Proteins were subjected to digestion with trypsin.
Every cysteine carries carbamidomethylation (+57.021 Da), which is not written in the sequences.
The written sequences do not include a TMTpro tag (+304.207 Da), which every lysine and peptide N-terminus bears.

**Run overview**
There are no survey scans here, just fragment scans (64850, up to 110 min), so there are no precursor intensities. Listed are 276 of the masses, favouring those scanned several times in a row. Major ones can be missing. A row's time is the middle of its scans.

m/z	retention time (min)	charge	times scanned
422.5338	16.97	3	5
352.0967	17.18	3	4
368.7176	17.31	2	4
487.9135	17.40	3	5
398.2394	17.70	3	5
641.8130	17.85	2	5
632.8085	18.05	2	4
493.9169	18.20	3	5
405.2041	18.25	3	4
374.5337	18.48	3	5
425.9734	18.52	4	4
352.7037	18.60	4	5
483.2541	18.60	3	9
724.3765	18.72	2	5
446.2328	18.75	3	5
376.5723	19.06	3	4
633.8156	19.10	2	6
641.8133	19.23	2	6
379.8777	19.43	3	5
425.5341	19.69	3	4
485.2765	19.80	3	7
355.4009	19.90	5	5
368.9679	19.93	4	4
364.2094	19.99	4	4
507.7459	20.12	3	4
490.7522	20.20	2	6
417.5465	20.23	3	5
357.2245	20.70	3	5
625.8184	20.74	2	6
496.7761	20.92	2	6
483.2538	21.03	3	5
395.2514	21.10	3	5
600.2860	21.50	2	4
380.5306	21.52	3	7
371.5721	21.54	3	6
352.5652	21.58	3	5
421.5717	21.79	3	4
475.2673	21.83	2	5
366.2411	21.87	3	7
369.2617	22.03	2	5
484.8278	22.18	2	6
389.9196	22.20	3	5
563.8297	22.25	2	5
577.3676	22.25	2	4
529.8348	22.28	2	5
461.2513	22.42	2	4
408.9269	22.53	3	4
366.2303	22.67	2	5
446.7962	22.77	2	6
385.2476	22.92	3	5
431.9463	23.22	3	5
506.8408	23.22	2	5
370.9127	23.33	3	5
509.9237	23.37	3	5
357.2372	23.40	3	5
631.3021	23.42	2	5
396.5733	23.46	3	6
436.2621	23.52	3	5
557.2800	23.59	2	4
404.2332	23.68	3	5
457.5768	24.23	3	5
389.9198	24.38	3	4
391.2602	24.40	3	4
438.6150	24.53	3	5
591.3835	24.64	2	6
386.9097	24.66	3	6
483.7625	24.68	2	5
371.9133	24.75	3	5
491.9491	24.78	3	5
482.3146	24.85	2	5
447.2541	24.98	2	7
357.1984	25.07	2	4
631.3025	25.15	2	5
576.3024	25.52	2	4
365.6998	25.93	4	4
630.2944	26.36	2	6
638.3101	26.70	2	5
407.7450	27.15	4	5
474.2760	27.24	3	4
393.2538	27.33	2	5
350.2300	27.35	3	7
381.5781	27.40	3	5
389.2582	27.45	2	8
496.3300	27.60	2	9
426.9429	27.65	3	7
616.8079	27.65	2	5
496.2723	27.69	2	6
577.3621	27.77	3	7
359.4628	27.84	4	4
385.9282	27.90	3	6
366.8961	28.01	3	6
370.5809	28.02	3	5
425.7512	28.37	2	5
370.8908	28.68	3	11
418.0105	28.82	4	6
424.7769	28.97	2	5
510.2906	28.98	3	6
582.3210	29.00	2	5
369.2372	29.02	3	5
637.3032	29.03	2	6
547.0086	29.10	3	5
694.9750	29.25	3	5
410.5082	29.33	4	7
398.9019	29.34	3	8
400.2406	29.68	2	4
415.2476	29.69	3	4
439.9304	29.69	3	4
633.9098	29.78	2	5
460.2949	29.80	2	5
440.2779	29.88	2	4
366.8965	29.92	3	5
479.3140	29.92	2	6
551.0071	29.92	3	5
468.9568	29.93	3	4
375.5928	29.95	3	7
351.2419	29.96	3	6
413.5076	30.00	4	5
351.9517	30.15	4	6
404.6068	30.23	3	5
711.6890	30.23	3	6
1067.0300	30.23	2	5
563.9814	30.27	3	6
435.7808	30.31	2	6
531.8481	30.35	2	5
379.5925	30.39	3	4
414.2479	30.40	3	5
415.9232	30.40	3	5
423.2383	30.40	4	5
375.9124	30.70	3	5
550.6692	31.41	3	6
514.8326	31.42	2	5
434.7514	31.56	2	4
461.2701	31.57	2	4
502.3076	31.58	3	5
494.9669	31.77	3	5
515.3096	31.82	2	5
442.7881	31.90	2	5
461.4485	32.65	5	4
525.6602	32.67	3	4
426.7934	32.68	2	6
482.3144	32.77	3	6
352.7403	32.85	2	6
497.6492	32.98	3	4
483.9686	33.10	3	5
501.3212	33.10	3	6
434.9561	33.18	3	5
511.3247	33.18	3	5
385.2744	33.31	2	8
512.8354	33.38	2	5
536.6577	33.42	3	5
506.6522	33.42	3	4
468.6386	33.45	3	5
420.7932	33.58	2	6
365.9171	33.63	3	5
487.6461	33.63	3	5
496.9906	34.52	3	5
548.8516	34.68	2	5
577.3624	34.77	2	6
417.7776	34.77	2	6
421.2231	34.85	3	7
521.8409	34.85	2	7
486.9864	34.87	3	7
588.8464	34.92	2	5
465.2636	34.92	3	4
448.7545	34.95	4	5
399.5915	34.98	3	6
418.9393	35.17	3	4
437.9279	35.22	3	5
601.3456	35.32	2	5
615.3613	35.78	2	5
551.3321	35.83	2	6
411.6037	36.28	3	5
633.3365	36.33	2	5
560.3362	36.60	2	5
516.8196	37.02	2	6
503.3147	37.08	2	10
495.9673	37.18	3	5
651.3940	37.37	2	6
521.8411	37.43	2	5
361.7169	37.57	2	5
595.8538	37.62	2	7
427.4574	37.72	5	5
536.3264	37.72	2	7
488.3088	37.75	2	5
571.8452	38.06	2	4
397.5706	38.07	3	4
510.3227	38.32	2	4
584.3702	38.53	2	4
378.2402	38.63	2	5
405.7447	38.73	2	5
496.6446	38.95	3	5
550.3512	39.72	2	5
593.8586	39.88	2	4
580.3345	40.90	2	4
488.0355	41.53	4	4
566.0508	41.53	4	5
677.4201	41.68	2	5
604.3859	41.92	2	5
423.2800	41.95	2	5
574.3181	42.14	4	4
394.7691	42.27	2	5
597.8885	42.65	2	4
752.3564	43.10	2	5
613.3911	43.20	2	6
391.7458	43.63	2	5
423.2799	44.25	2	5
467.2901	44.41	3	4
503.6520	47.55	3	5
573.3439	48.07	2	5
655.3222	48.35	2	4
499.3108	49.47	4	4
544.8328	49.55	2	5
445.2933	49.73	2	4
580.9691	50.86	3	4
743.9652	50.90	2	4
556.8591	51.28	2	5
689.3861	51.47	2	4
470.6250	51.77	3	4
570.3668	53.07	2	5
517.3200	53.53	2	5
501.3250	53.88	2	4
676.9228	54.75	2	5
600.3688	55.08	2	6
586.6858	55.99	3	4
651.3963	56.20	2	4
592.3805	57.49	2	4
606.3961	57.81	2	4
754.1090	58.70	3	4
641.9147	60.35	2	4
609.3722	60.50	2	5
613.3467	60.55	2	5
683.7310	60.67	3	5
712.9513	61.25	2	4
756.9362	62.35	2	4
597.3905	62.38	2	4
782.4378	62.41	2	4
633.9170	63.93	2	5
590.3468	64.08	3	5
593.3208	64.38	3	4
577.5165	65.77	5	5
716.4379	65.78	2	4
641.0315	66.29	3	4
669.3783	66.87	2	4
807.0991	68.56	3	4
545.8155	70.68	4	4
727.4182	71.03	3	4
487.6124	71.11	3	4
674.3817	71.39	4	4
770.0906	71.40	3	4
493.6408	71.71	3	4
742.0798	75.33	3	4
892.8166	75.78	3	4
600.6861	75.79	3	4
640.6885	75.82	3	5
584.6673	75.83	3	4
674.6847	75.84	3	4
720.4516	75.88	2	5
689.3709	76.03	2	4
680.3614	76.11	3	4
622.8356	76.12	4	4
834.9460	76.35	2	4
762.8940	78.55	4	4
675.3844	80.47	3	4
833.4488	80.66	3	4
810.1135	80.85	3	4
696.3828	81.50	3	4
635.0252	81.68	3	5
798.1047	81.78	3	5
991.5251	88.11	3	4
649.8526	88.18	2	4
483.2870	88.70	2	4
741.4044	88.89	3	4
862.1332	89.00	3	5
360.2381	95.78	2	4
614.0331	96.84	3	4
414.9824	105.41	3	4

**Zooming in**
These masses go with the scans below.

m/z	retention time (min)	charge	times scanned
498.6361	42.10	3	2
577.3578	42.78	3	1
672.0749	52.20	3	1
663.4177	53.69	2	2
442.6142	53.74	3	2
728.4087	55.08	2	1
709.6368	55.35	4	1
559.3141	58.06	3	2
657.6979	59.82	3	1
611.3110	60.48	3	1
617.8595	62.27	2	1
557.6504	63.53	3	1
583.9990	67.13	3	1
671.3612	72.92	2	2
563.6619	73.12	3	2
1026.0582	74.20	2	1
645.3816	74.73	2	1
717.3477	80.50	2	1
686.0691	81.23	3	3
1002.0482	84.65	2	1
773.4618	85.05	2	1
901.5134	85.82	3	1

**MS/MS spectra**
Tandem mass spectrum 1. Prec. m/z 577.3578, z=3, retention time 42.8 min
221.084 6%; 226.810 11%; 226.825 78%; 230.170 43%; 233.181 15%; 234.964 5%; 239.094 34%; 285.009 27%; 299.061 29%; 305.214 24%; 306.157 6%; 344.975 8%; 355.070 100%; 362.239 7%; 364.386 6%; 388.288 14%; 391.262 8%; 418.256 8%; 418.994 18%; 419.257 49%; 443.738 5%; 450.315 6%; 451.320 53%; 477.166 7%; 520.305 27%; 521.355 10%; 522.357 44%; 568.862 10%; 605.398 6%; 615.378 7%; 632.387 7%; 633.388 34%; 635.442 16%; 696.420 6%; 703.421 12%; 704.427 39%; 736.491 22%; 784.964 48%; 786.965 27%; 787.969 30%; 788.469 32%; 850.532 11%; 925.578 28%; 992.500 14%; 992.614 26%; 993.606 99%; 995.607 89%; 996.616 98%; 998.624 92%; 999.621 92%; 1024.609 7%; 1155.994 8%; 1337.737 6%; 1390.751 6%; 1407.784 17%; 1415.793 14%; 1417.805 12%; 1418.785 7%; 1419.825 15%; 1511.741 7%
Identified fragments: no ion series assigned
ID: unidentified

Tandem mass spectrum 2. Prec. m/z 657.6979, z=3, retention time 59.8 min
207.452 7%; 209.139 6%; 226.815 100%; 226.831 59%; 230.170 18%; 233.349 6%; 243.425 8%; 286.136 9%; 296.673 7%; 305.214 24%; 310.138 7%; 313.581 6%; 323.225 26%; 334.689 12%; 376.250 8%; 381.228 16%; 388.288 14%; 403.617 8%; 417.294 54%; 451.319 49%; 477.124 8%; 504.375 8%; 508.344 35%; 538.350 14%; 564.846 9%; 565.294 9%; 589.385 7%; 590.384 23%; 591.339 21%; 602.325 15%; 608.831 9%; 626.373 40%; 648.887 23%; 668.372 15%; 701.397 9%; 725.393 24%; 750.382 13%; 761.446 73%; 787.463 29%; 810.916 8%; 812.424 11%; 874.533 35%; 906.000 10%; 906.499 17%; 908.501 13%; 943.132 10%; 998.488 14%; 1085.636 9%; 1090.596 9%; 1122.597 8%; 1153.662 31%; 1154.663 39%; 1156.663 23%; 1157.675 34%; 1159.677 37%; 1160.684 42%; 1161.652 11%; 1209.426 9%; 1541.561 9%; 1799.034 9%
Identified fragments: 305.214: cleaved tag | 334.689: y3^2 | 451.319: y1 | 508.344: y2 | 591.339: b3 | 668.372: y3 | 725.393: y4 | 761.446: b5 | 812.424: y5 | 874.533: b6 | 998.488: y7
ID: GQTLGLVGESGCGK (65%); or GQTLGIVGESGCGK (35%)

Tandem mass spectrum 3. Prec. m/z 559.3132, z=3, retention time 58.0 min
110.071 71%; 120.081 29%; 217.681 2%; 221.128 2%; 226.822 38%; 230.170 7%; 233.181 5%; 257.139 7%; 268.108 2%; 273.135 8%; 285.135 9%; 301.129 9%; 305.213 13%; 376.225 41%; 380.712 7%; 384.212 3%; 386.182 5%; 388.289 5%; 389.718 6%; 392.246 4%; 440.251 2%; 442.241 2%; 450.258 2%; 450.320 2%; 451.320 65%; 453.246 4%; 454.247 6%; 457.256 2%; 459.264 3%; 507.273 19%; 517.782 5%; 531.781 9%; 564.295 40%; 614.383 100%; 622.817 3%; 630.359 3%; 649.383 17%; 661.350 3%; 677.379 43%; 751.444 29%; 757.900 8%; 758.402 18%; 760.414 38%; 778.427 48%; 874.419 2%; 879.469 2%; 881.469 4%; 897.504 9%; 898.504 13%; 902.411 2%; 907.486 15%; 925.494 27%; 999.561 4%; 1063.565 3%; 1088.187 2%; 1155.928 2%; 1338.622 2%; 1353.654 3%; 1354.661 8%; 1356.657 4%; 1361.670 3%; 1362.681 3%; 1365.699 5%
Identified fragments: 110.071: immonium H | 120.081: immonium F | 257.139: int. FH-CO | 273.135: int. HY-CO | 285.135: int. FH | 301.129: int. HY | 305.213: cleaved tag | 376.225: y3^2 | 386.182: int. TFH | 392.246: b1 | 451.320: y1 | 507.273: b2 | 531.781: b7^2 | 564.295: b3 | 614.383: y2 | 649.383: a4 | 677.379: b4 | 751.444: y3 | 760.414: b5-H2O | 778.427: b5 | 897.504: a6 | 898.504: y4 | 907.486: b6-H2O | 925.494: b6 | 999.561: y5
ID: SDGLTFHYK (99%)

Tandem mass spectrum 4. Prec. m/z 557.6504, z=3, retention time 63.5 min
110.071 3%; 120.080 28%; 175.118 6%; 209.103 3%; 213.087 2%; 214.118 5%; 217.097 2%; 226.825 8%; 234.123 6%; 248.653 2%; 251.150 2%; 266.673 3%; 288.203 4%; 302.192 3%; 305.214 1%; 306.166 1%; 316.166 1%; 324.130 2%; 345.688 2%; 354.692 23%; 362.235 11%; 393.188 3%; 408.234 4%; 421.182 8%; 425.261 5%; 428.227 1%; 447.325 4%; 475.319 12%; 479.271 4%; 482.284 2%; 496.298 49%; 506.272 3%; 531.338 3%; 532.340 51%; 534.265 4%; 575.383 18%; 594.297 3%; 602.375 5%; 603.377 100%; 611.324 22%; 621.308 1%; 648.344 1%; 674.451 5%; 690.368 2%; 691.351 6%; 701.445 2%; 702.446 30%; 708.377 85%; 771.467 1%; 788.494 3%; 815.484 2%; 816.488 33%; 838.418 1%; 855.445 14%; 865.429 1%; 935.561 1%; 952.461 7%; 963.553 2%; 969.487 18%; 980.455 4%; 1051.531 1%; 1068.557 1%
Identified fragments: 110.071: immonium H | 120.080: immonium F | 175.118: y1 | 209.103: int. AH | 213.087: int. PD | 214.118: int. VN | 248.653: y4^2 | 251.150: int. HI | 288.203: y2 | 305.214: cleaved tag | 306.166: y5^2 | 324.130: int. DAH | 345.688: y6-H2O^2 | 354.692: y6^2 | 362.235: b1 | 408.234: y3-NH3 | 421.182: int. PDAH | 425.261: y3 | 428.227: y7^2 | 447.325: a2 | 475.319: b2 | 479.271: y4-NH3 | 496.298: y4 | 532.340: b3 | 534.265: int. PDAHI | 575.383: a4 | 594.297: y5-NH3 | 603.377: b4 | 611.324: y5 | 674.451: a5 | 690.368: y6-H2O | 691.351: y6-NH3 | 702.446: b5 | 708.377: y6 | 788.494: a6 | 816.488: b6 | 838.418: y7-NH3 | 855.445: y7 | 935.561: a7 | 952.461: y8-NH3 | 963.553: b7 | 969.487: y8 | 1051.531: y9-NH3 | 1068.557: y9
ID: GIGAVNFPDAHIR (99%)

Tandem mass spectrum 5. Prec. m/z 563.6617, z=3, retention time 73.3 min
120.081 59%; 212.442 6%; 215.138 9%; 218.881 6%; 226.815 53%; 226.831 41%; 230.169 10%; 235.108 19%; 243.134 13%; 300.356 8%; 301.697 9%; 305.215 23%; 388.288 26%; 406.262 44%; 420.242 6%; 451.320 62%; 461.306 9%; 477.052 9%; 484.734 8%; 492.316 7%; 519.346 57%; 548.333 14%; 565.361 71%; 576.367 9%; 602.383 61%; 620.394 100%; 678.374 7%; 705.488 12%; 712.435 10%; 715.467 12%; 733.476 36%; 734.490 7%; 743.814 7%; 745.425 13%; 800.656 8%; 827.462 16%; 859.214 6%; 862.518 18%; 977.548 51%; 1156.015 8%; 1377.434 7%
Identified fragments: 120.081: immonium F | 215.138: int. IT | 243.134: int. LE | 305.215: cleaved tag | 406.262: b1 | 451.320: y1 | 519.346: b2 | 548.333: y2-NH3 | 565.361: y2 | 602.383: b3-H2O | 620.394: b3 | 705.488: a4 | 712.435: y3 | 715.467: b4-H2O | 733.476: b4 | 827.462: y4 | 862.518: b5 | 977.548: b6
ID: TITLEDFNK (99%)

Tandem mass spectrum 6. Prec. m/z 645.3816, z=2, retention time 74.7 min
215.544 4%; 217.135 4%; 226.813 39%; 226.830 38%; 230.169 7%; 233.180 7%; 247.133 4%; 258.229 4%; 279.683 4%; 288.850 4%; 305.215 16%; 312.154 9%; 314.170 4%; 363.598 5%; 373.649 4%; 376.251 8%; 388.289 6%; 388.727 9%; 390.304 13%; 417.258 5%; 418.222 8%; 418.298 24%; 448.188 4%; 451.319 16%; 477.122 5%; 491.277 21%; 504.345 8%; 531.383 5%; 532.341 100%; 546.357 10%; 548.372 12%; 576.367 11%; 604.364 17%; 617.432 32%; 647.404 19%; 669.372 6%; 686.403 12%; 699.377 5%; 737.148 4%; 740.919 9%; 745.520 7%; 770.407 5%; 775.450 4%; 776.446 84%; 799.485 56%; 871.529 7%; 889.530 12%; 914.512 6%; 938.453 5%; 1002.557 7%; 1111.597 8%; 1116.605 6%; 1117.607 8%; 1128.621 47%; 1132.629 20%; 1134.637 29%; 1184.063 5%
Identified fragments: 305.215: cleaved tag | 376.251: b1 | 491.277: b2 | 576.367: a3 | 604.364: b3 | 669.372: y6-NH3 | 686.403: y6 | 799.485: y7 | 871.529: b6 | 914.512: y8 | 1002.557: b7
ID: ADIPLGMIR (80%)

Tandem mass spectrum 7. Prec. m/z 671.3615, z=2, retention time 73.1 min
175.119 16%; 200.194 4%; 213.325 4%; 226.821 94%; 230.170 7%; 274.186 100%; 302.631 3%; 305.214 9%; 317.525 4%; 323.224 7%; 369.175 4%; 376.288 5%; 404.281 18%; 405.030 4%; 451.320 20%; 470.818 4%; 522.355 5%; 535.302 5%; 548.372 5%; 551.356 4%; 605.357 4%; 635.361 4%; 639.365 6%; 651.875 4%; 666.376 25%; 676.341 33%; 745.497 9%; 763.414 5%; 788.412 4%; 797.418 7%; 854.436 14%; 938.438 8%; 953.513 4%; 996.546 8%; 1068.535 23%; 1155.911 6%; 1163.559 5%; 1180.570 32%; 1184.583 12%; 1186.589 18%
Identified fragments: 175.119: y1 | 274.186: y2 | 305.214: cleaved tag | 376.288: a1 | 404.281: b1 | 551.356: b2 | 666.376: b3 | 676.341: y6 | 797.418: b4 | 854.436: b5 | 938.438: y8 | 953.513: b6 | 1068.535: b7
ID: VFDMGVDVR (99%)

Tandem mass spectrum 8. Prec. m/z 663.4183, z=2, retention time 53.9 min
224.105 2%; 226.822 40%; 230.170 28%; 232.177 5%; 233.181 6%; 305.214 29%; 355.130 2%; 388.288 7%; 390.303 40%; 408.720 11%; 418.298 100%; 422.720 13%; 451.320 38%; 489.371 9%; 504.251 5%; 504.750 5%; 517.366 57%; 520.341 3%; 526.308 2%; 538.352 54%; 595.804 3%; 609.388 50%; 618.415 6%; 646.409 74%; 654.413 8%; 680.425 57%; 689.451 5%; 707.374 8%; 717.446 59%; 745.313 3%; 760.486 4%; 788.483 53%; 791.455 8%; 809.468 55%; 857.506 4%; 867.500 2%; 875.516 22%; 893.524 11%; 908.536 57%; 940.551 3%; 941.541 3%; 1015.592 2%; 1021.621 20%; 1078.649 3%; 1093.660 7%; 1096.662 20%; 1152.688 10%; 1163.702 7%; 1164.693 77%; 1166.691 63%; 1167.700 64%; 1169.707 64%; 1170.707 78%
Identified fragments: 305.214: cleaved tag | 390.303: a1 | 418.298: b1 | 451.320: y1 | 489.371: a2 | 517.366: b2 | 520.341: y2-H2O | 538.352: y2 | 609.388: y3 | 618.415: a3 | 646.409: b3 | 654.413: p-H2O^2 | 680.425: y4 | 689.451: a4 | 717.446: b4 | 760.486: a5 | 788.483: b5 | 791.455: y5-H2O | 809.468: y5 | 857.506: b6-H2O | 875.516: b6 | 908.536: y6
ID: LVEAASK (99%)

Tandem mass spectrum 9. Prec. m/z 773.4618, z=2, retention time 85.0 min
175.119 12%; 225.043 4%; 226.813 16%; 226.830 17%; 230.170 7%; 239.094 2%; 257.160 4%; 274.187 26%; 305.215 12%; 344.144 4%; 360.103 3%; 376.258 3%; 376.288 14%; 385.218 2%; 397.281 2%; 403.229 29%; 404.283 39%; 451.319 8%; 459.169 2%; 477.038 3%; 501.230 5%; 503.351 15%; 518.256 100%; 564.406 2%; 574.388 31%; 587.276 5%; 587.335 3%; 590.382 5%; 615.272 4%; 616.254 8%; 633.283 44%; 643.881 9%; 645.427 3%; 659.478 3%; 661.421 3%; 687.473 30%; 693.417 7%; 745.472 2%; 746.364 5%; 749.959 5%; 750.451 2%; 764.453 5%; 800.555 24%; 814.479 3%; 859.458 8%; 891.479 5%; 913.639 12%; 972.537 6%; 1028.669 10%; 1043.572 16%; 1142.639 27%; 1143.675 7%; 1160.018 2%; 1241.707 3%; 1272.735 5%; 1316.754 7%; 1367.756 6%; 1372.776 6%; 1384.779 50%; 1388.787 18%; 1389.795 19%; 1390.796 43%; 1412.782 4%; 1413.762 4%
Identified fragments: 175.119: y1 | 257.160: y2-NH3 | 274.187: y2 | 305.215: cleaved tag | 376.288: a1 | 404.283: b1 | 503.351: b2 | 745.472: b4 | 764.453: p-H2O^2 | 1043.572: y9 | 1142.639: y10 | 1272.735: b9
ID: VVELLSETPVR (50%)

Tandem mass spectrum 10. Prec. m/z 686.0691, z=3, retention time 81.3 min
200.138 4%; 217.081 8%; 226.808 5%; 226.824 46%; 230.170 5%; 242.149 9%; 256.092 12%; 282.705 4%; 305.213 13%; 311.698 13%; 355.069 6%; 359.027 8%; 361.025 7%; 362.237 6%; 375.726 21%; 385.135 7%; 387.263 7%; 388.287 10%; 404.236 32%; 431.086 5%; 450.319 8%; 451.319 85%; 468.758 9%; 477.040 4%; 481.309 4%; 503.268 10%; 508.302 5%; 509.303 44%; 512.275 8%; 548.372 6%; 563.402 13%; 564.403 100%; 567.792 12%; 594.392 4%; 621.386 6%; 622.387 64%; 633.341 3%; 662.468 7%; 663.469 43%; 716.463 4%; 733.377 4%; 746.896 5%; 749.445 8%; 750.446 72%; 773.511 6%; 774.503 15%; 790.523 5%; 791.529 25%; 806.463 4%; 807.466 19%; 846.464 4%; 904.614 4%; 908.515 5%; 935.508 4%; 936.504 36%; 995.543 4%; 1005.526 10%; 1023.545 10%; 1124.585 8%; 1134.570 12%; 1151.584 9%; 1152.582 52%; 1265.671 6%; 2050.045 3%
Identified fragments: 217.081: int. ES | 242.149: int. LQ | 282.705: y2^2 | 305.213: cleaved tag | 362.237: b1 | 451.319: y1 | 481.309: a2 | 509.303: b2 | 564.403: y2 | 594.392: a3 | 622.387: b3 | 663.469: y3 | 750.446: b4 | 774.503: y4-NH3 | 791.529: y4 | 807.466: b5 | 904.614: y5 | 908.515: a6 | 936.504: b6 | 995.543: a7 | 1005.526: b7-H2O | 1023.545: b7 | 1124.585: a8 | 1134.570: b8-H2O | 1152.582: b8 | 1265.671: b9
ID: GFLQGESEIQVLK (99%)

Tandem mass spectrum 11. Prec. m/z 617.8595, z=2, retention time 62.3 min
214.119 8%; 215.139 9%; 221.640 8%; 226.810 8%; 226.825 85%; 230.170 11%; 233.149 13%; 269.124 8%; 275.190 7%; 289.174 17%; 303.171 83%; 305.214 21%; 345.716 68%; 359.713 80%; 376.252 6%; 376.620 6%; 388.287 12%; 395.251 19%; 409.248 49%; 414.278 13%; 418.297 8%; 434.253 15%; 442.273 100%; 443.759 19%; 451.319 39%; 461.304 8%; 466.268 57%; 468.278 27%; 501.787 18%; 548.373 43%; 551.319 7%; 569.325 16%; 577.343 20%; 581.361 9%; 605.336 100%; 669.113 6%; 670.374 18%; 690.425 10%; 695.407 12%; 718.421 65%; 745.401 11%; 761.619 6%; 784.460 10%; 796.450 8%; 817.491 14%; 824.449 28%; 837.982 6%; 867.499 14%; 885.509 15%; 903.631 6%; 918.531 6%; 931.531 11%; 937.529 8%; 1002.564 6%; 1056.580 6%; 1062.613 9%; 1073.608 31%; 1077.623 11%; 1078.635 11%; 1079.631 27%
Identified fragments: 215.139: y2-H2O | 233.149: y2 | 305.214: cleaved tag | 409.248: b4^2 | 414.278: a1 | 442.273: b1 | 466.268: b5^2 | 501.787: b6^2 | 577.343: a2 | 605.336: b2 | 690.425: a3 | 718.421: b3 | 817.491: b4 | 931.531: b5 | 1002.564: b6
ID: HYIVNATL (98%)

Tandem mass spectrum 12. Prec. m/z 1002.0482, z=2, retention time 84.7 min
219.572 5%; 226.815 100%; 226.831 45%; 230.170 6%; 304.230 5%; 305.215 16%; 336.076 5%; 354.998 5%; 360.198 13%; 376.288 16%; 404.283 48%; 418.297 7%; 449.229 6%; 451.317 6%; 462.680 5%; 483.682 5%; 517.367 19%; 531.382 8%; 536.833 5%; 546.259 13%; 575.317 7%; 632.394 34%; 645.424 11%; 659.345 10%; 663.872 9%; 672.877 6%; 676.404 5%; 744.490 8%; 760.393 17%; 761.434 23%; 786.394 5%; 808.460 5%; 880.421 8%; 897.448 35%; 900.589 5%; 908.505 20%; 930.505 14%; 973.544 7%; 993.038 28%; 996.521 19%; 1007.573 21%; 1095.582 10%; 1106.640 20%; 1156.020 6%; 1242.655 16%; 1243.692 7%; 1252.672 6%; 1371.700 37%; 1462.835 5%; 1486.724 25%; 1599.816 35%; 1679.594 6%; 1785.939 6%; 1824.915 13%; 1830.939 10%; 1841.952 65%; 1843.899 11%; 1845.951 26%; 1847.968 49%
Identified fragments: 305.215: cleaved tag | 360.198: y3 | 376.288: a1 | 404.283: b1 | 449.229: y8^2 | 517.367: b2 | 546.259: y5 | 632.394: b3 | 659.345: y6 | 663.872: b9-H2O^2 | 672.877: b9^2 | 760.393: y7 | 761.434: b4 | 880.421: y8-NH3 | 897.448: y8 | 908.505: b5 | 993.038: p-H2O^2 | 996.521: y9 | 1007.573: b6 | 1095.582: y10 | 1106.640: b7 | 1242.655: y11 | 1243.692: b8 | 1371.700: y12 | 1486.724: y13 | 1599.816: y14
ID: VLDEFVVHTLGENAR (99%)

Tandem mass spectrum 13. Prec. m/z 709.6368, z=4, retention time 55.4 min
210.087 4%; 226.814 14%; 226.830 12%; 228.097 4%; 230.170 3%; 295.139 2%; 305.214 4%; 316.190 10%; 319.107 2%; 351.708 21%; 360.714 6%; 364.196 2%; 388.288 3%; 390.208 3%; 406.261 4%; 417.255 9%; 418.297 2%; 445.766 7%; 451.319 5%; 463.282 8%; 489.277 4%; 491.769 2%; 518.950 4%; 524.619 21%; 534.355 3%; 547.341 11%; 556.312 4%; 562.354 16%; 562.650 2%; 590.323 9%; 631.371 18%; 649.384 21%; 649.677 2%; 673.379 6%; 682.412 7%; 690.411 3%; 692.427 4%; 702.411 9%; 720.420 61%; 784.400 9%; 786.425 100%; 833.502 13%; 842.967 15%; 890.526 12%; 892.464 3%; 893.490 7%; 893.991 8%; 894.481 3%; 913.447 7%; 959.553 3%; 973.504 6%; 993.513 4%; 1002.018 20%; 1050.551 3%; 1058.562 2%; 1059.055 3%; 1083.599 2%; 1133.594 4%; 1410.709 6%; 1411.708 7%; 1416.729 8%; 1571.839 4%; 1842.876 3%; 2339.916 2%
Identified fragments: 305.214: cleaved tag | 319.107: int. GCT | 364.196: y7^2 | 390.208: y4 | 406.261: b1 | 463.282: b2 | 489.277: y5 | 524.619: y12^3 | 534.355: a3 | 562.354: b3 | 590.323: y6 | 631.371: b4-H2O | 649.384: b4 | 673.379: y10^2 | 692.427: a5 | 702.411: b5-H2O | 720.420: b5 | 784.400: y8 | 786.425: y12^2 | 833.502: b6 | 842.967: y13^2 | 890.526: b7 | 893.490: y14^2 | 893.991: y14^2 13C | 913.447: y9 | 973.504: y15^2 | 993.513: y16-NH3^2 | 1002.018: y16^2 | 1050.551: b8 | 1058.562: y17^2 | 1059.055: y17^2 13C | 1133.594: b9-H2O | 1571.839: y12
ID: TGVSALGCTLPEKEGHTVSGAR (99%)

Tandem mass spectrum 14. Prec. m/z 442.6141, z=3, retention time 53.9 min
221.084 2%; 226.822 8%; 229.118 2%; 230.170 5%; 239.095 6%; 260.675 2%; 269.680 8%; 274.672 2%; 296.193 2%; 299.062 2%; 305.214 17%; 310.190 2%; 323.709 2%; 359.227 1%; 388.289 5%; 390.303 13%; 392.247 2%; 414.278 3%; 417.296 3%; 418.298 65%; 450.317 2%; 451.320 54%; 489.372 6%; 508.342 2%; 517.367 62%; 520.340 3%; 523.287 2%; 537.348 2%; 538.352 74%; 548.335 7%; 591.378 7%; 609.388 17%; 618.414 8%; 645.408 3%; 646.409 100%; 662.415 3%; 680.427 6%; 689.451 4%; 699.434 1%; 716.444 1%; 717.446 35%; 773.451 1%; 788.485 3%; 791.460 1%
Same neutral mass as scan 8, at another charge and at about the same time. Recurring here: that scan's b2, b3, b4, b5, y1, y2, y3 and y4.
Identified fragments: 229.118: int. VE | 260.675: y2-H2O^2 | 269.680: y2^2 | 296.193: y3-H2O^2 | 305.214: cleaved tag | 390.303: a1 | 418.298: b1 | 451.320: y1 | 489.372: a2 | 517.367: b2 | 520.340: y2-H2O | 538.352: y2 | 591.378: y3-H2O | 609.388: y3 | 618.414: a3 | 646.409: b3 | 662.415: y4-H2O | 680.427: y4 | 689.451: a4 | 699.434: b4-H2O | 717.446: b4 | 788.485: b5 | 791.460: y5-H2O
ID: LVEAASK (99%)

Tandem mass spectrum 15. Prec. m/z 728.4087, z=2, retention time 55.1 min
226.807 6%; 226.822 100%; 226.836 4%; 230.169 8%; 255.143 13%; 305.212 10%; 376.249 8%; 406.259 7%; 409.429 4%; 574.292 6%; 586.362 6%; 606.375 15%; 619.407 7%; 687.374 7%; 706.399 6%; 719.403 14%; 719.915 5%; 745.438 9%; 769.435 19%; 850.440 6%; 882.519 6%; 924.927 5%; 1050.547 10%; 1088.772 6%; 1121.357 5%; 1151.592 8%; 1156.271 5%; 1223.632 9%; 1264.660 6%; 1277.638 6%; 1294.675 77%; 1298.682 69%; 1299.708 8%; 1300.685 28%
Identified fragments: 255.143: y2-NH3 | 305.212: cleaved tag | 406.259: b1 | 574.292: y6 | 606.375: b3 | 687.374: y7 | 719.403: p-H2O^2 | 769.435: b4 | 850.440: y8 | 882.519: b5 | 1050.547: y10
ID: TSLYLASGSPR (90%)

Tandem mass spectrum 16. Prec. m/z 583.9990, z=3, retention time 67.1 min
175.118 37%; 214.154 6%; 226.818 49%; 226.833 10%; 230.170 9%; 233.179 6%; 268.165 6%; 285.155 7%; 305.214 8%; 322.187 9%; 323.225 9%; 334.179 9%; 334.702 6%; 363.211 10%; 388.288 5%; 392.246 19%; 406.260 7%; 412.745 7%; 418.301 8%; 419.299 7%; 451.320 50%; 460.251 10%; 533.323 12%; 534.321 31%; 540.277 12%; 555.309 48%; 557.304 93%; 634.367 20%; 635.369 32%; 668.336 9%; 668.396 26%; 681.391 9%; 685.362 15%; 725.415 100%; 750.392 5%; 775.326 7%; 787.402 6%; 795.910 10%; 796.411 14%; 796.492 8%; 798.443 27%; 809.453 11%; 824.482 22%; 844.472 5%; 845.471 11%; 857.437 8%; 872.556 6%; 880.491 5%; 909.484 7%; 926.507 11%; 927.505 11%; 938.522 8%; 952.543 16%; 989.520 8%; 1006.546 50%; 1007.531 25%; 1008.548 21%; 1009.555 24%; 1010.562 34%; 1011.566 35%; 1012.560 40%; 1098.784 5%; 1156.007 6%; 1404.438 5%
Identified fragments: 175.118: y1 | 268.165: int. PGL | 285.155: int. GVQ | 305.214: cleaved tag | 334.179: y6-H2O^2 | 392.246: b1 | 460.251: y4 | 540.277: y5-NH3 | 555.309: b2 | 557.304: y5 | 668.336: y6-NH3 | 668.396: b3 | 685.362: y6 | 725.415: b4 | 796.492: a5 | 798.443: y7 | 824.482: b5 | 909.484: y8-NH3 | 926.507: y8 | 927.505: y8 13C | 952.543: b6 | 1008.548: y9-NH3 | 1009.555: y9-NH3 13C
ID: SYIGVQIQPGLDR (99%)

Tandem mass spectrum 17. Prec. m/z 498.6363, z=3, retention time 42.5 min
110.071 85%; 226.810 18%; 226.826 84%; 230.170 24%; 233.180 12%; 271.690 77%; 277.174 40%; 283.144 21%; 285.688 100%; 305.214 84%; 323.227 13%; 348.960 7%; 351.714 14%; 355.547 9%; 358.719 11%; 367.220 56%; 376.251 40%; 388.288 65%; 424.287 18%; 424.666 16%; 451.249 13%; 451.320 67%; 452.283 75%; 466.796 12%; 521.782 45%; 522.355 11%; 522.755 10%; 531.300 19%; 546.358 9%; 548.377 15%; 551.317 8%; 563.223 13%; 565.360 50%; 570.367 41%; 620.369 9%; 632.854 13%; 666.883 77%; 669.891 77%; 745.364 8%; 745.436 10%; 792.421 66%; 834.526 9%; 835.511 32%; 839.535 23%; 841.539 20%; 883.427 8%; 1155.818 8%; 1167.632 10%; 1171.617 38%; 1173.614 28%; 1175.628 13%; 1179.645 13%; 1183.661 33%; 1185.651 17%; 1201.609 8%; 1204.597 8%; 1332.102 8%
Identified fragments: no ion series assigned
ID: unidentified

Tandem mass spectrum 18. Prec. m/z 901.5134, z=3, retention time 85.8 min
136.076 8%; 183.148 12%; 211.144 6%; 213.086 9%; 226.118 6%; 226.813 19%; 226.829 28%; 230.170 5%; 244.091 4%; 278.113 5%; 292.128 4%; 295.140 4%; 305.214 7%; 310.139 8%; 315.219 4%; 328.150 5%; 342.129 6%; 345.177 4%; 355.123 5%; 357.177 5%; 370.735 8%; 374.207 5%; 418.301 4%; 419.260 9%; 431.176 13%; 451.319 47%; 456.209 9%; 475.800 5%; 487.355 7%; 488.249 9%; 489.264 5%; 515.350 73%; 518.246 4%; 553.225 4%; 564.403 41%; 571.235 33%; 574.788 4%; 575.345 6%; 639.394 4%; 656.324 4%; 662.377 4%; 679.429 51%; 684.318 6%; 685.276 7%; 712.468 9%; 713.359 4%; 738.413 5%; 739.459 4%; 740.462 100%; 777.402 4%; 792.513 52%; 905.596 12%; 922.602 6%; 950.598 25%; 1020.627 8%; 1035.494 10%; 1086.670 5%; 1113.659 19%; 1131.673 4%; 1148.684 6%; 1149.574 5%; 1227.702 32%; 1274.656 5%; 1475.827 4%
Identified fragments: 136.076: immonium Y | 183.148: int. LP-CO | 211.144: int. LP | 226.118: int. PQ | 244.091: int. QD | 278.113: int. YN | 305.214: cleaved tag | 310.139: int. PTE-H2O | 328.150: int. PTE | 357.177: int. QDI | 374.207: int. PIY | 451.319: y1 | 456.209: int. PTEQ | 487.355: a2 | 488.249: int. PIYN | 515.350: b2 | 564.403: y2 | 571.235: int. PTEQD | 679.429: y3 | 684.318: int. PTEQDI | 712.468: a4 | 713.359: int. PQPIYN | 738.413: y10^2 | 740.462: b4 | 792.513: y4 | 905.596: y5 | 922.602: a6 | 950.598: b6 | 1020.627: y6 | 1113.659: b7 | 1148.684: y7 | 1227.702: b8 | 1475.827: y10
ID: PLPQPIYNPTEQDIIDLK (99%)

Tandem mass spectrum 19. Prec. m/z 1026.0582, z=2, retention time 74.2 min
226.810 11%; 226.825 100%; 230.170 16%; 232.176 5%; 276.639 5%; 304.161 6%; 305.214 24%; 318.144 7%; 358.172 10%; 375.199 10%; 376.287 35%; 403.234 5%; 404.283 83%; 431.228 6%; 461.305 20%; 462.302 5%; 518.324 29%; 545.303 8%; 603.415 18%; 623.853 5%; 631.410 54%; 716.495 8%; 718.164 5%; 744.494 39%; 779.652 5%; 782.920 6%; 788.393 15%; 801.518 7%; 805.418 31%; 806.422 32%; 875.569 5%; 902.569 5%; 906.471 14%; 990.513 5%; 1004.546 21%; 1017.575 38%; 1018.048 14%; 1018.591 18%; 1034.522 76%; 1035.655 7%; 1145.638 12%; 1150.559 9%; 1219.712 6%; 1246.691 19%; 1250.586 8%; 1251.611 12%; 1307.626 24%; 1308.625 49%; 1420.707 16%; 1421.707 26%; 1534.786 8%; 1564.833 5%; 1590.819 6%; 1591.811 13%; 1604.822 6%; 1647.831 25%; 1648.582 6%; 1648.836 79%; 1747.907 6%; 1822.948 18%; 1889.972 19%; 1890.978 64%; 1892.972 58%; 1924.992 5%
Identified fragments: 304.161: y2 | 305.214: cleaved tag | 318.144: int. PYG | 358.172: y3-NH3 | 375.199: y3 | 376.287: a1 | 404.283: b1 | 431.228: int. PYGI | 461.305: b2 | 518.324: b3 | 545.303: y5 | 603.415: a4 | 631.410: b4 | 716.495: a5 | 744.494: b5 | 788.393: y7-NH3 | 801.518: b6 | 805.418: y7 | 806.422: y7 13C | 902.569: b7 | 906.471: y8 | 1017.575: b8 | 1034.522: y9 | 1145.638: b9 | 1246.691: b10 | 1250.586: y11 | 1307.626: y12 | 1420.707: y13 | 1421.707: y13 13C | 1590.819: y15 | 1647.831: y16
ID: VGGLLGTDQTPYGIAER (99%)

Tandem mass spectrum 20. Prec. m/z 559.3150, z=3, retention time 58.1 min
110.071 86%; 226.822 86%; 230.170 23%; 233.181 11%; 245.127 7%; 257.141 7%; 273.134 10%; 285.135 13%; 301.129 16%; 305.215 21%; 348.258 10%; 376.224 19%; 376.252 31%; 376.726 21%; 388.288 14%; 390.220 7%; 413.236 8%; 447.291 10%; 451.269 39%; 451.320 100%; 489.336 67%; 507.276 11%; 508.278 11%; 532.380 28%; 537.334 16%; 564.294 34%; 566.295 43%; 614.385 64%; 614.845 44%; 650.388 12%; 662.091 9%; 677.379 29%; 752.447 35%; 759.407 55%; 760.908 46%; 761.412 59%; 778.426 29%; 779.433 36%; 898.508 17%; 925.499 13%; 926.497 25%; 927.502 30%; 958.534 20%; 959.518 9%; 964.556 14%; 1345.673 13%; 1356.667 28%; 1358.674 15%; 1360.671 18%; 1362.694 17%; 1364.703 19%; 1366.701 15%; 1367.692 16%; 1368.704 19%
The same precursor as scan 3 and at about the same time. Shared peaks include that scan's b3, b4, b5, b6, y1, y2, y3^2 and y4.
Identified fragments: 110.071: immonium H | 305.215: cleaved tag | 376.224: y3^2 | 451.320: y1 | 507.276: b2 | 564.294: b3 | 614.385: y2 | 677.379: b4 | 778.426: b5 | 898.508: y4 | 925.499: b6
ID: SDGLTFHYK (99%)

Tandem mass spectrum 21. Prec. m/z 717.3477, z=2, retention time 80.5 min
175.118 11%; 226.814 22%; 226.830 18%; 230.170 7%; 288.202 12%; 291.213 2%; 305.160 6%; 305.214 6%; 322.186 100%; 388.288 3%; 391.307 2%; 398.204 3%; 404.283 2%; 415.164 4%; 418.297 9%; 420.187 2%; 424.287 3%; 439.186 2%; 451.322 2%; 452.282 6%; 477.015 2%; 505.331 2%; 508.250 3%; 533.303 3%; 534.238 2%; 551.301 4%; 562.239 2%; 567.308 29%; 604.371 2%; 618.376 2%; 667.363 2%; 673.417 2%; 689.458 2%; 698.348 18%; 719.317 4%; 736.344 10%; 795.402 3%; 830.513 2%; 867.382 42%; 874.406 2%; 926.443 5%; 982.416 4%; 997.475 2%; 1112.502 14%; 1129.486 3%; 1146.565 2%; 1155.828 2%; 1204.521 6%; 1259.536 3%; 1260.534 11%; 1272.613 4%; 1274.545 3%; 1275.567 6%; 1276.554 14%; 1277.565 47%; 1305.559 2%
Identified fragments: 175.118: y1 | 305.160: y2-NH3 | 305.214: cleaved tag | 322.186: y2 | 415.164: int. PMAD | 420.187: y3-NH3 | 424.287: a1 | 452.282: b1 | 508.250: y4 | 567.308: b2 | 698.348: b3 | 719.317: y6-NH3 | 736.344: y6 | 795.402: b4 | 867.382: y7 | 926.443: b5 | 982.416: y8 | 997.475: b6 | 1112.502: b7
ID: FDMPMADFR (99%)

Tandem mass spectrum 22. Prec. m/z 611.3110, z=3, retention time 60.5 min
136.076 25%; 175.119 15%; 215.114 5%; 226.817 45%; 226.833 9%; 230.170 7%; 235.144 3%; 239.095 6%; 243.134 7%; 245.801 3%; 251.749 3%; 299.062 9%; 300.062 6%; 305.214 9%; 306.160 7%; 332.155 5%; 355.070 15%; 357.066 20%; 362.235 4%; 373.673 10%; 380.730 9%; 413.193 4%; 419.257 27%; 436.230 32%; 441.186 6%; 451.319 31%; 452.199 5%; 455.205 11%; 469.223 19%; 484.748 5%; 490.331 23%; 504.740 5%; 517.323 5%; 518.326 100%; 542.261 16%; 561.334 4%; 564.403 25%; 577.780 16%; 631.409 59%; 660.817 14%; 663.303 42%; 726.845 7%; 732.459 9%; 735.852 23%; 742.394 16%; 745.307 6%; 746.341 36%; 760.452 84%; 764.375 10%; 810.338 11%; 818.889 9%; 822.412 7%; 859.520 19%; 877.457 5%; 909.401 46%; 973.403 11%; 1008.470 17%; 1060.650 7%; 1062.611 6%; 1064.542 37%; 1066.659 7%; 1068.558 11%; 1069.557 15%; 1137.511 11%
Identified fragments: 136.076: immonium Y | 175.119: y1 | 243.134: int. LE | 305.214: cleaved tag | 306.160: y2 | 332.155: y5^2 | 362.235: b1 | 419.257: b2 | 452.199: y3-NH3 | 469.223: y3 | 490.331: a3 | 518.326: b3 | 631.409: b4 | 663.303: y5 | 726.845: y12-H2O^2 | 732.459: a5 | 735.852: y12^2 | 746.341: y6-CH4SO | 760.452: b5 | 810.338: y6 | 859.520: b6 | 909.401: y7-CH4SO | 973.403: y7 | 1008.470: y8-CH4SO | 1137.511: y9-CH4SO
ID: GGVLEVYM(+15.99)GHYMR (99%)

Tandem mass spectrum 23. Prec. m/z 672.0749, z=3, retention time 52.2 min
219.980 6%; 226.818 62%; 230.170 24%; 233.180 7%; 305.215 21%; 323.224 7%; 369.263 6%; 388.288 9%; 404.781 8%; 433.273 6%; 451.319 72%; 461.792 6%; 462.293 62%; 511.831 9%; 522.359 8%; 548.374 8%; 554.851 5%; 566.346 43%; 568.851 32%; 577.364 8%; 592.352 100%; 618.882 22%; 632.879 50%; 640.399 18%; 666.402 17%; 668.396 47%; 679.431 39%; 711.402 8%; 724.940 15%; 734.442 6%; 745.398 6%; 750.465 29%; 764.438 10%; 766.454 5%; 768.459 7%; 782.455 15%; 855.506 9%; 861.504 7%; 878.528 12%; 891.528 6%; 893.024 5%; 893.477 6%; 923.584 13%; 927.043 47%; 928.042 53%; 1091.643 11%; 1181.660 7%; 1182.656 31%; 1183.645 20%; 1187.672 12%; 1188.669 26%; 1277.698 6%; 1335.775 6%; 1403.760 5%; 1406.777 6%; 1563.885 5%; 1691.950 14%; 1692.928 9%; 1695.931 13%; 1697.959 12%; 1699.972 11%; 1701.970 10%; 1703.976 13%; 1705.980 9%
Identified fragments: 305.215: cleaved tag | 369.263: b1^2 | 404.781: b2^2 | 451.319: y1 | 462.293: b3^2 | 511.831: b4^2 | 566.346: y2 | 568.851: b5^2 | 632.879: b6^2 | 666.402: p-NH3^3 | 668.396: b7^2 | 679.431: y3 | 724.940: b8^2 | 750.465: y4 | 782.455: b9^2 | 861.504: y5-NH3 | 878.528: y5 | 923.584: b3 | 1091.643: y7 | 1188.669: y8-H2O | 1277.698: y9 | 1335.775: b7 | 1563.885: b9
ID: KADVNQALDK (99%)

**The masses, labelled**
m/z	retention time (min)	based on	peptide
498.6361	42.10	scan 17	unknown
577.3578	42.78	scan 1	unknown
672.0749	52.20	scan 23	KADVNQALDK
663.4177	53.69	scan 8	LVEAASK
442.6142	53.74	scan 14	LVEAASK
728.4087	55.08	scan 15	TSLYLASGSPR
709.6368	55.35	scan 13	TGVSALGCTLPEKEGHTVSGAR
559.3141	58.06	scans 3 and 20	SDGLTFHYK
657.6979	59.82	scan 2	GQTLGLVGESGCGK (I or L uncertain)
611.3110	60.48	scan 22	GGVLEVYM(+15.99)GHYMR
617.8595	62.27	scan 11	HYIVNATL
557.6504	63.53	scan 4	GIGAVNFPDAHIR
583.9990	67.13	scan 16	SYIGVQIQPGLDR
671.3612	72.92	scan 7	VFDMGVDVR
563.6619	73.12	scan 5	TITLEDFNK
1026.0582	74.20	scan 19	VGGLLGTDQTPYGIAER
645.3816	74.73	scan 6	ADIPLGMIR (uncertain)
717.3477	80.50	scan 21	FDMPMADFR
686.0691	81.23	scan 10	GFLQGESEIQVLK
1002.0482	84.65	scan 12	VLDEFVVHTLGENAR
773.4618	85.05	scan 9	VVELLSETPVR (only a guess)
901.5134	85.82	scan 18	PLPQPIYNPTEQDIIDLK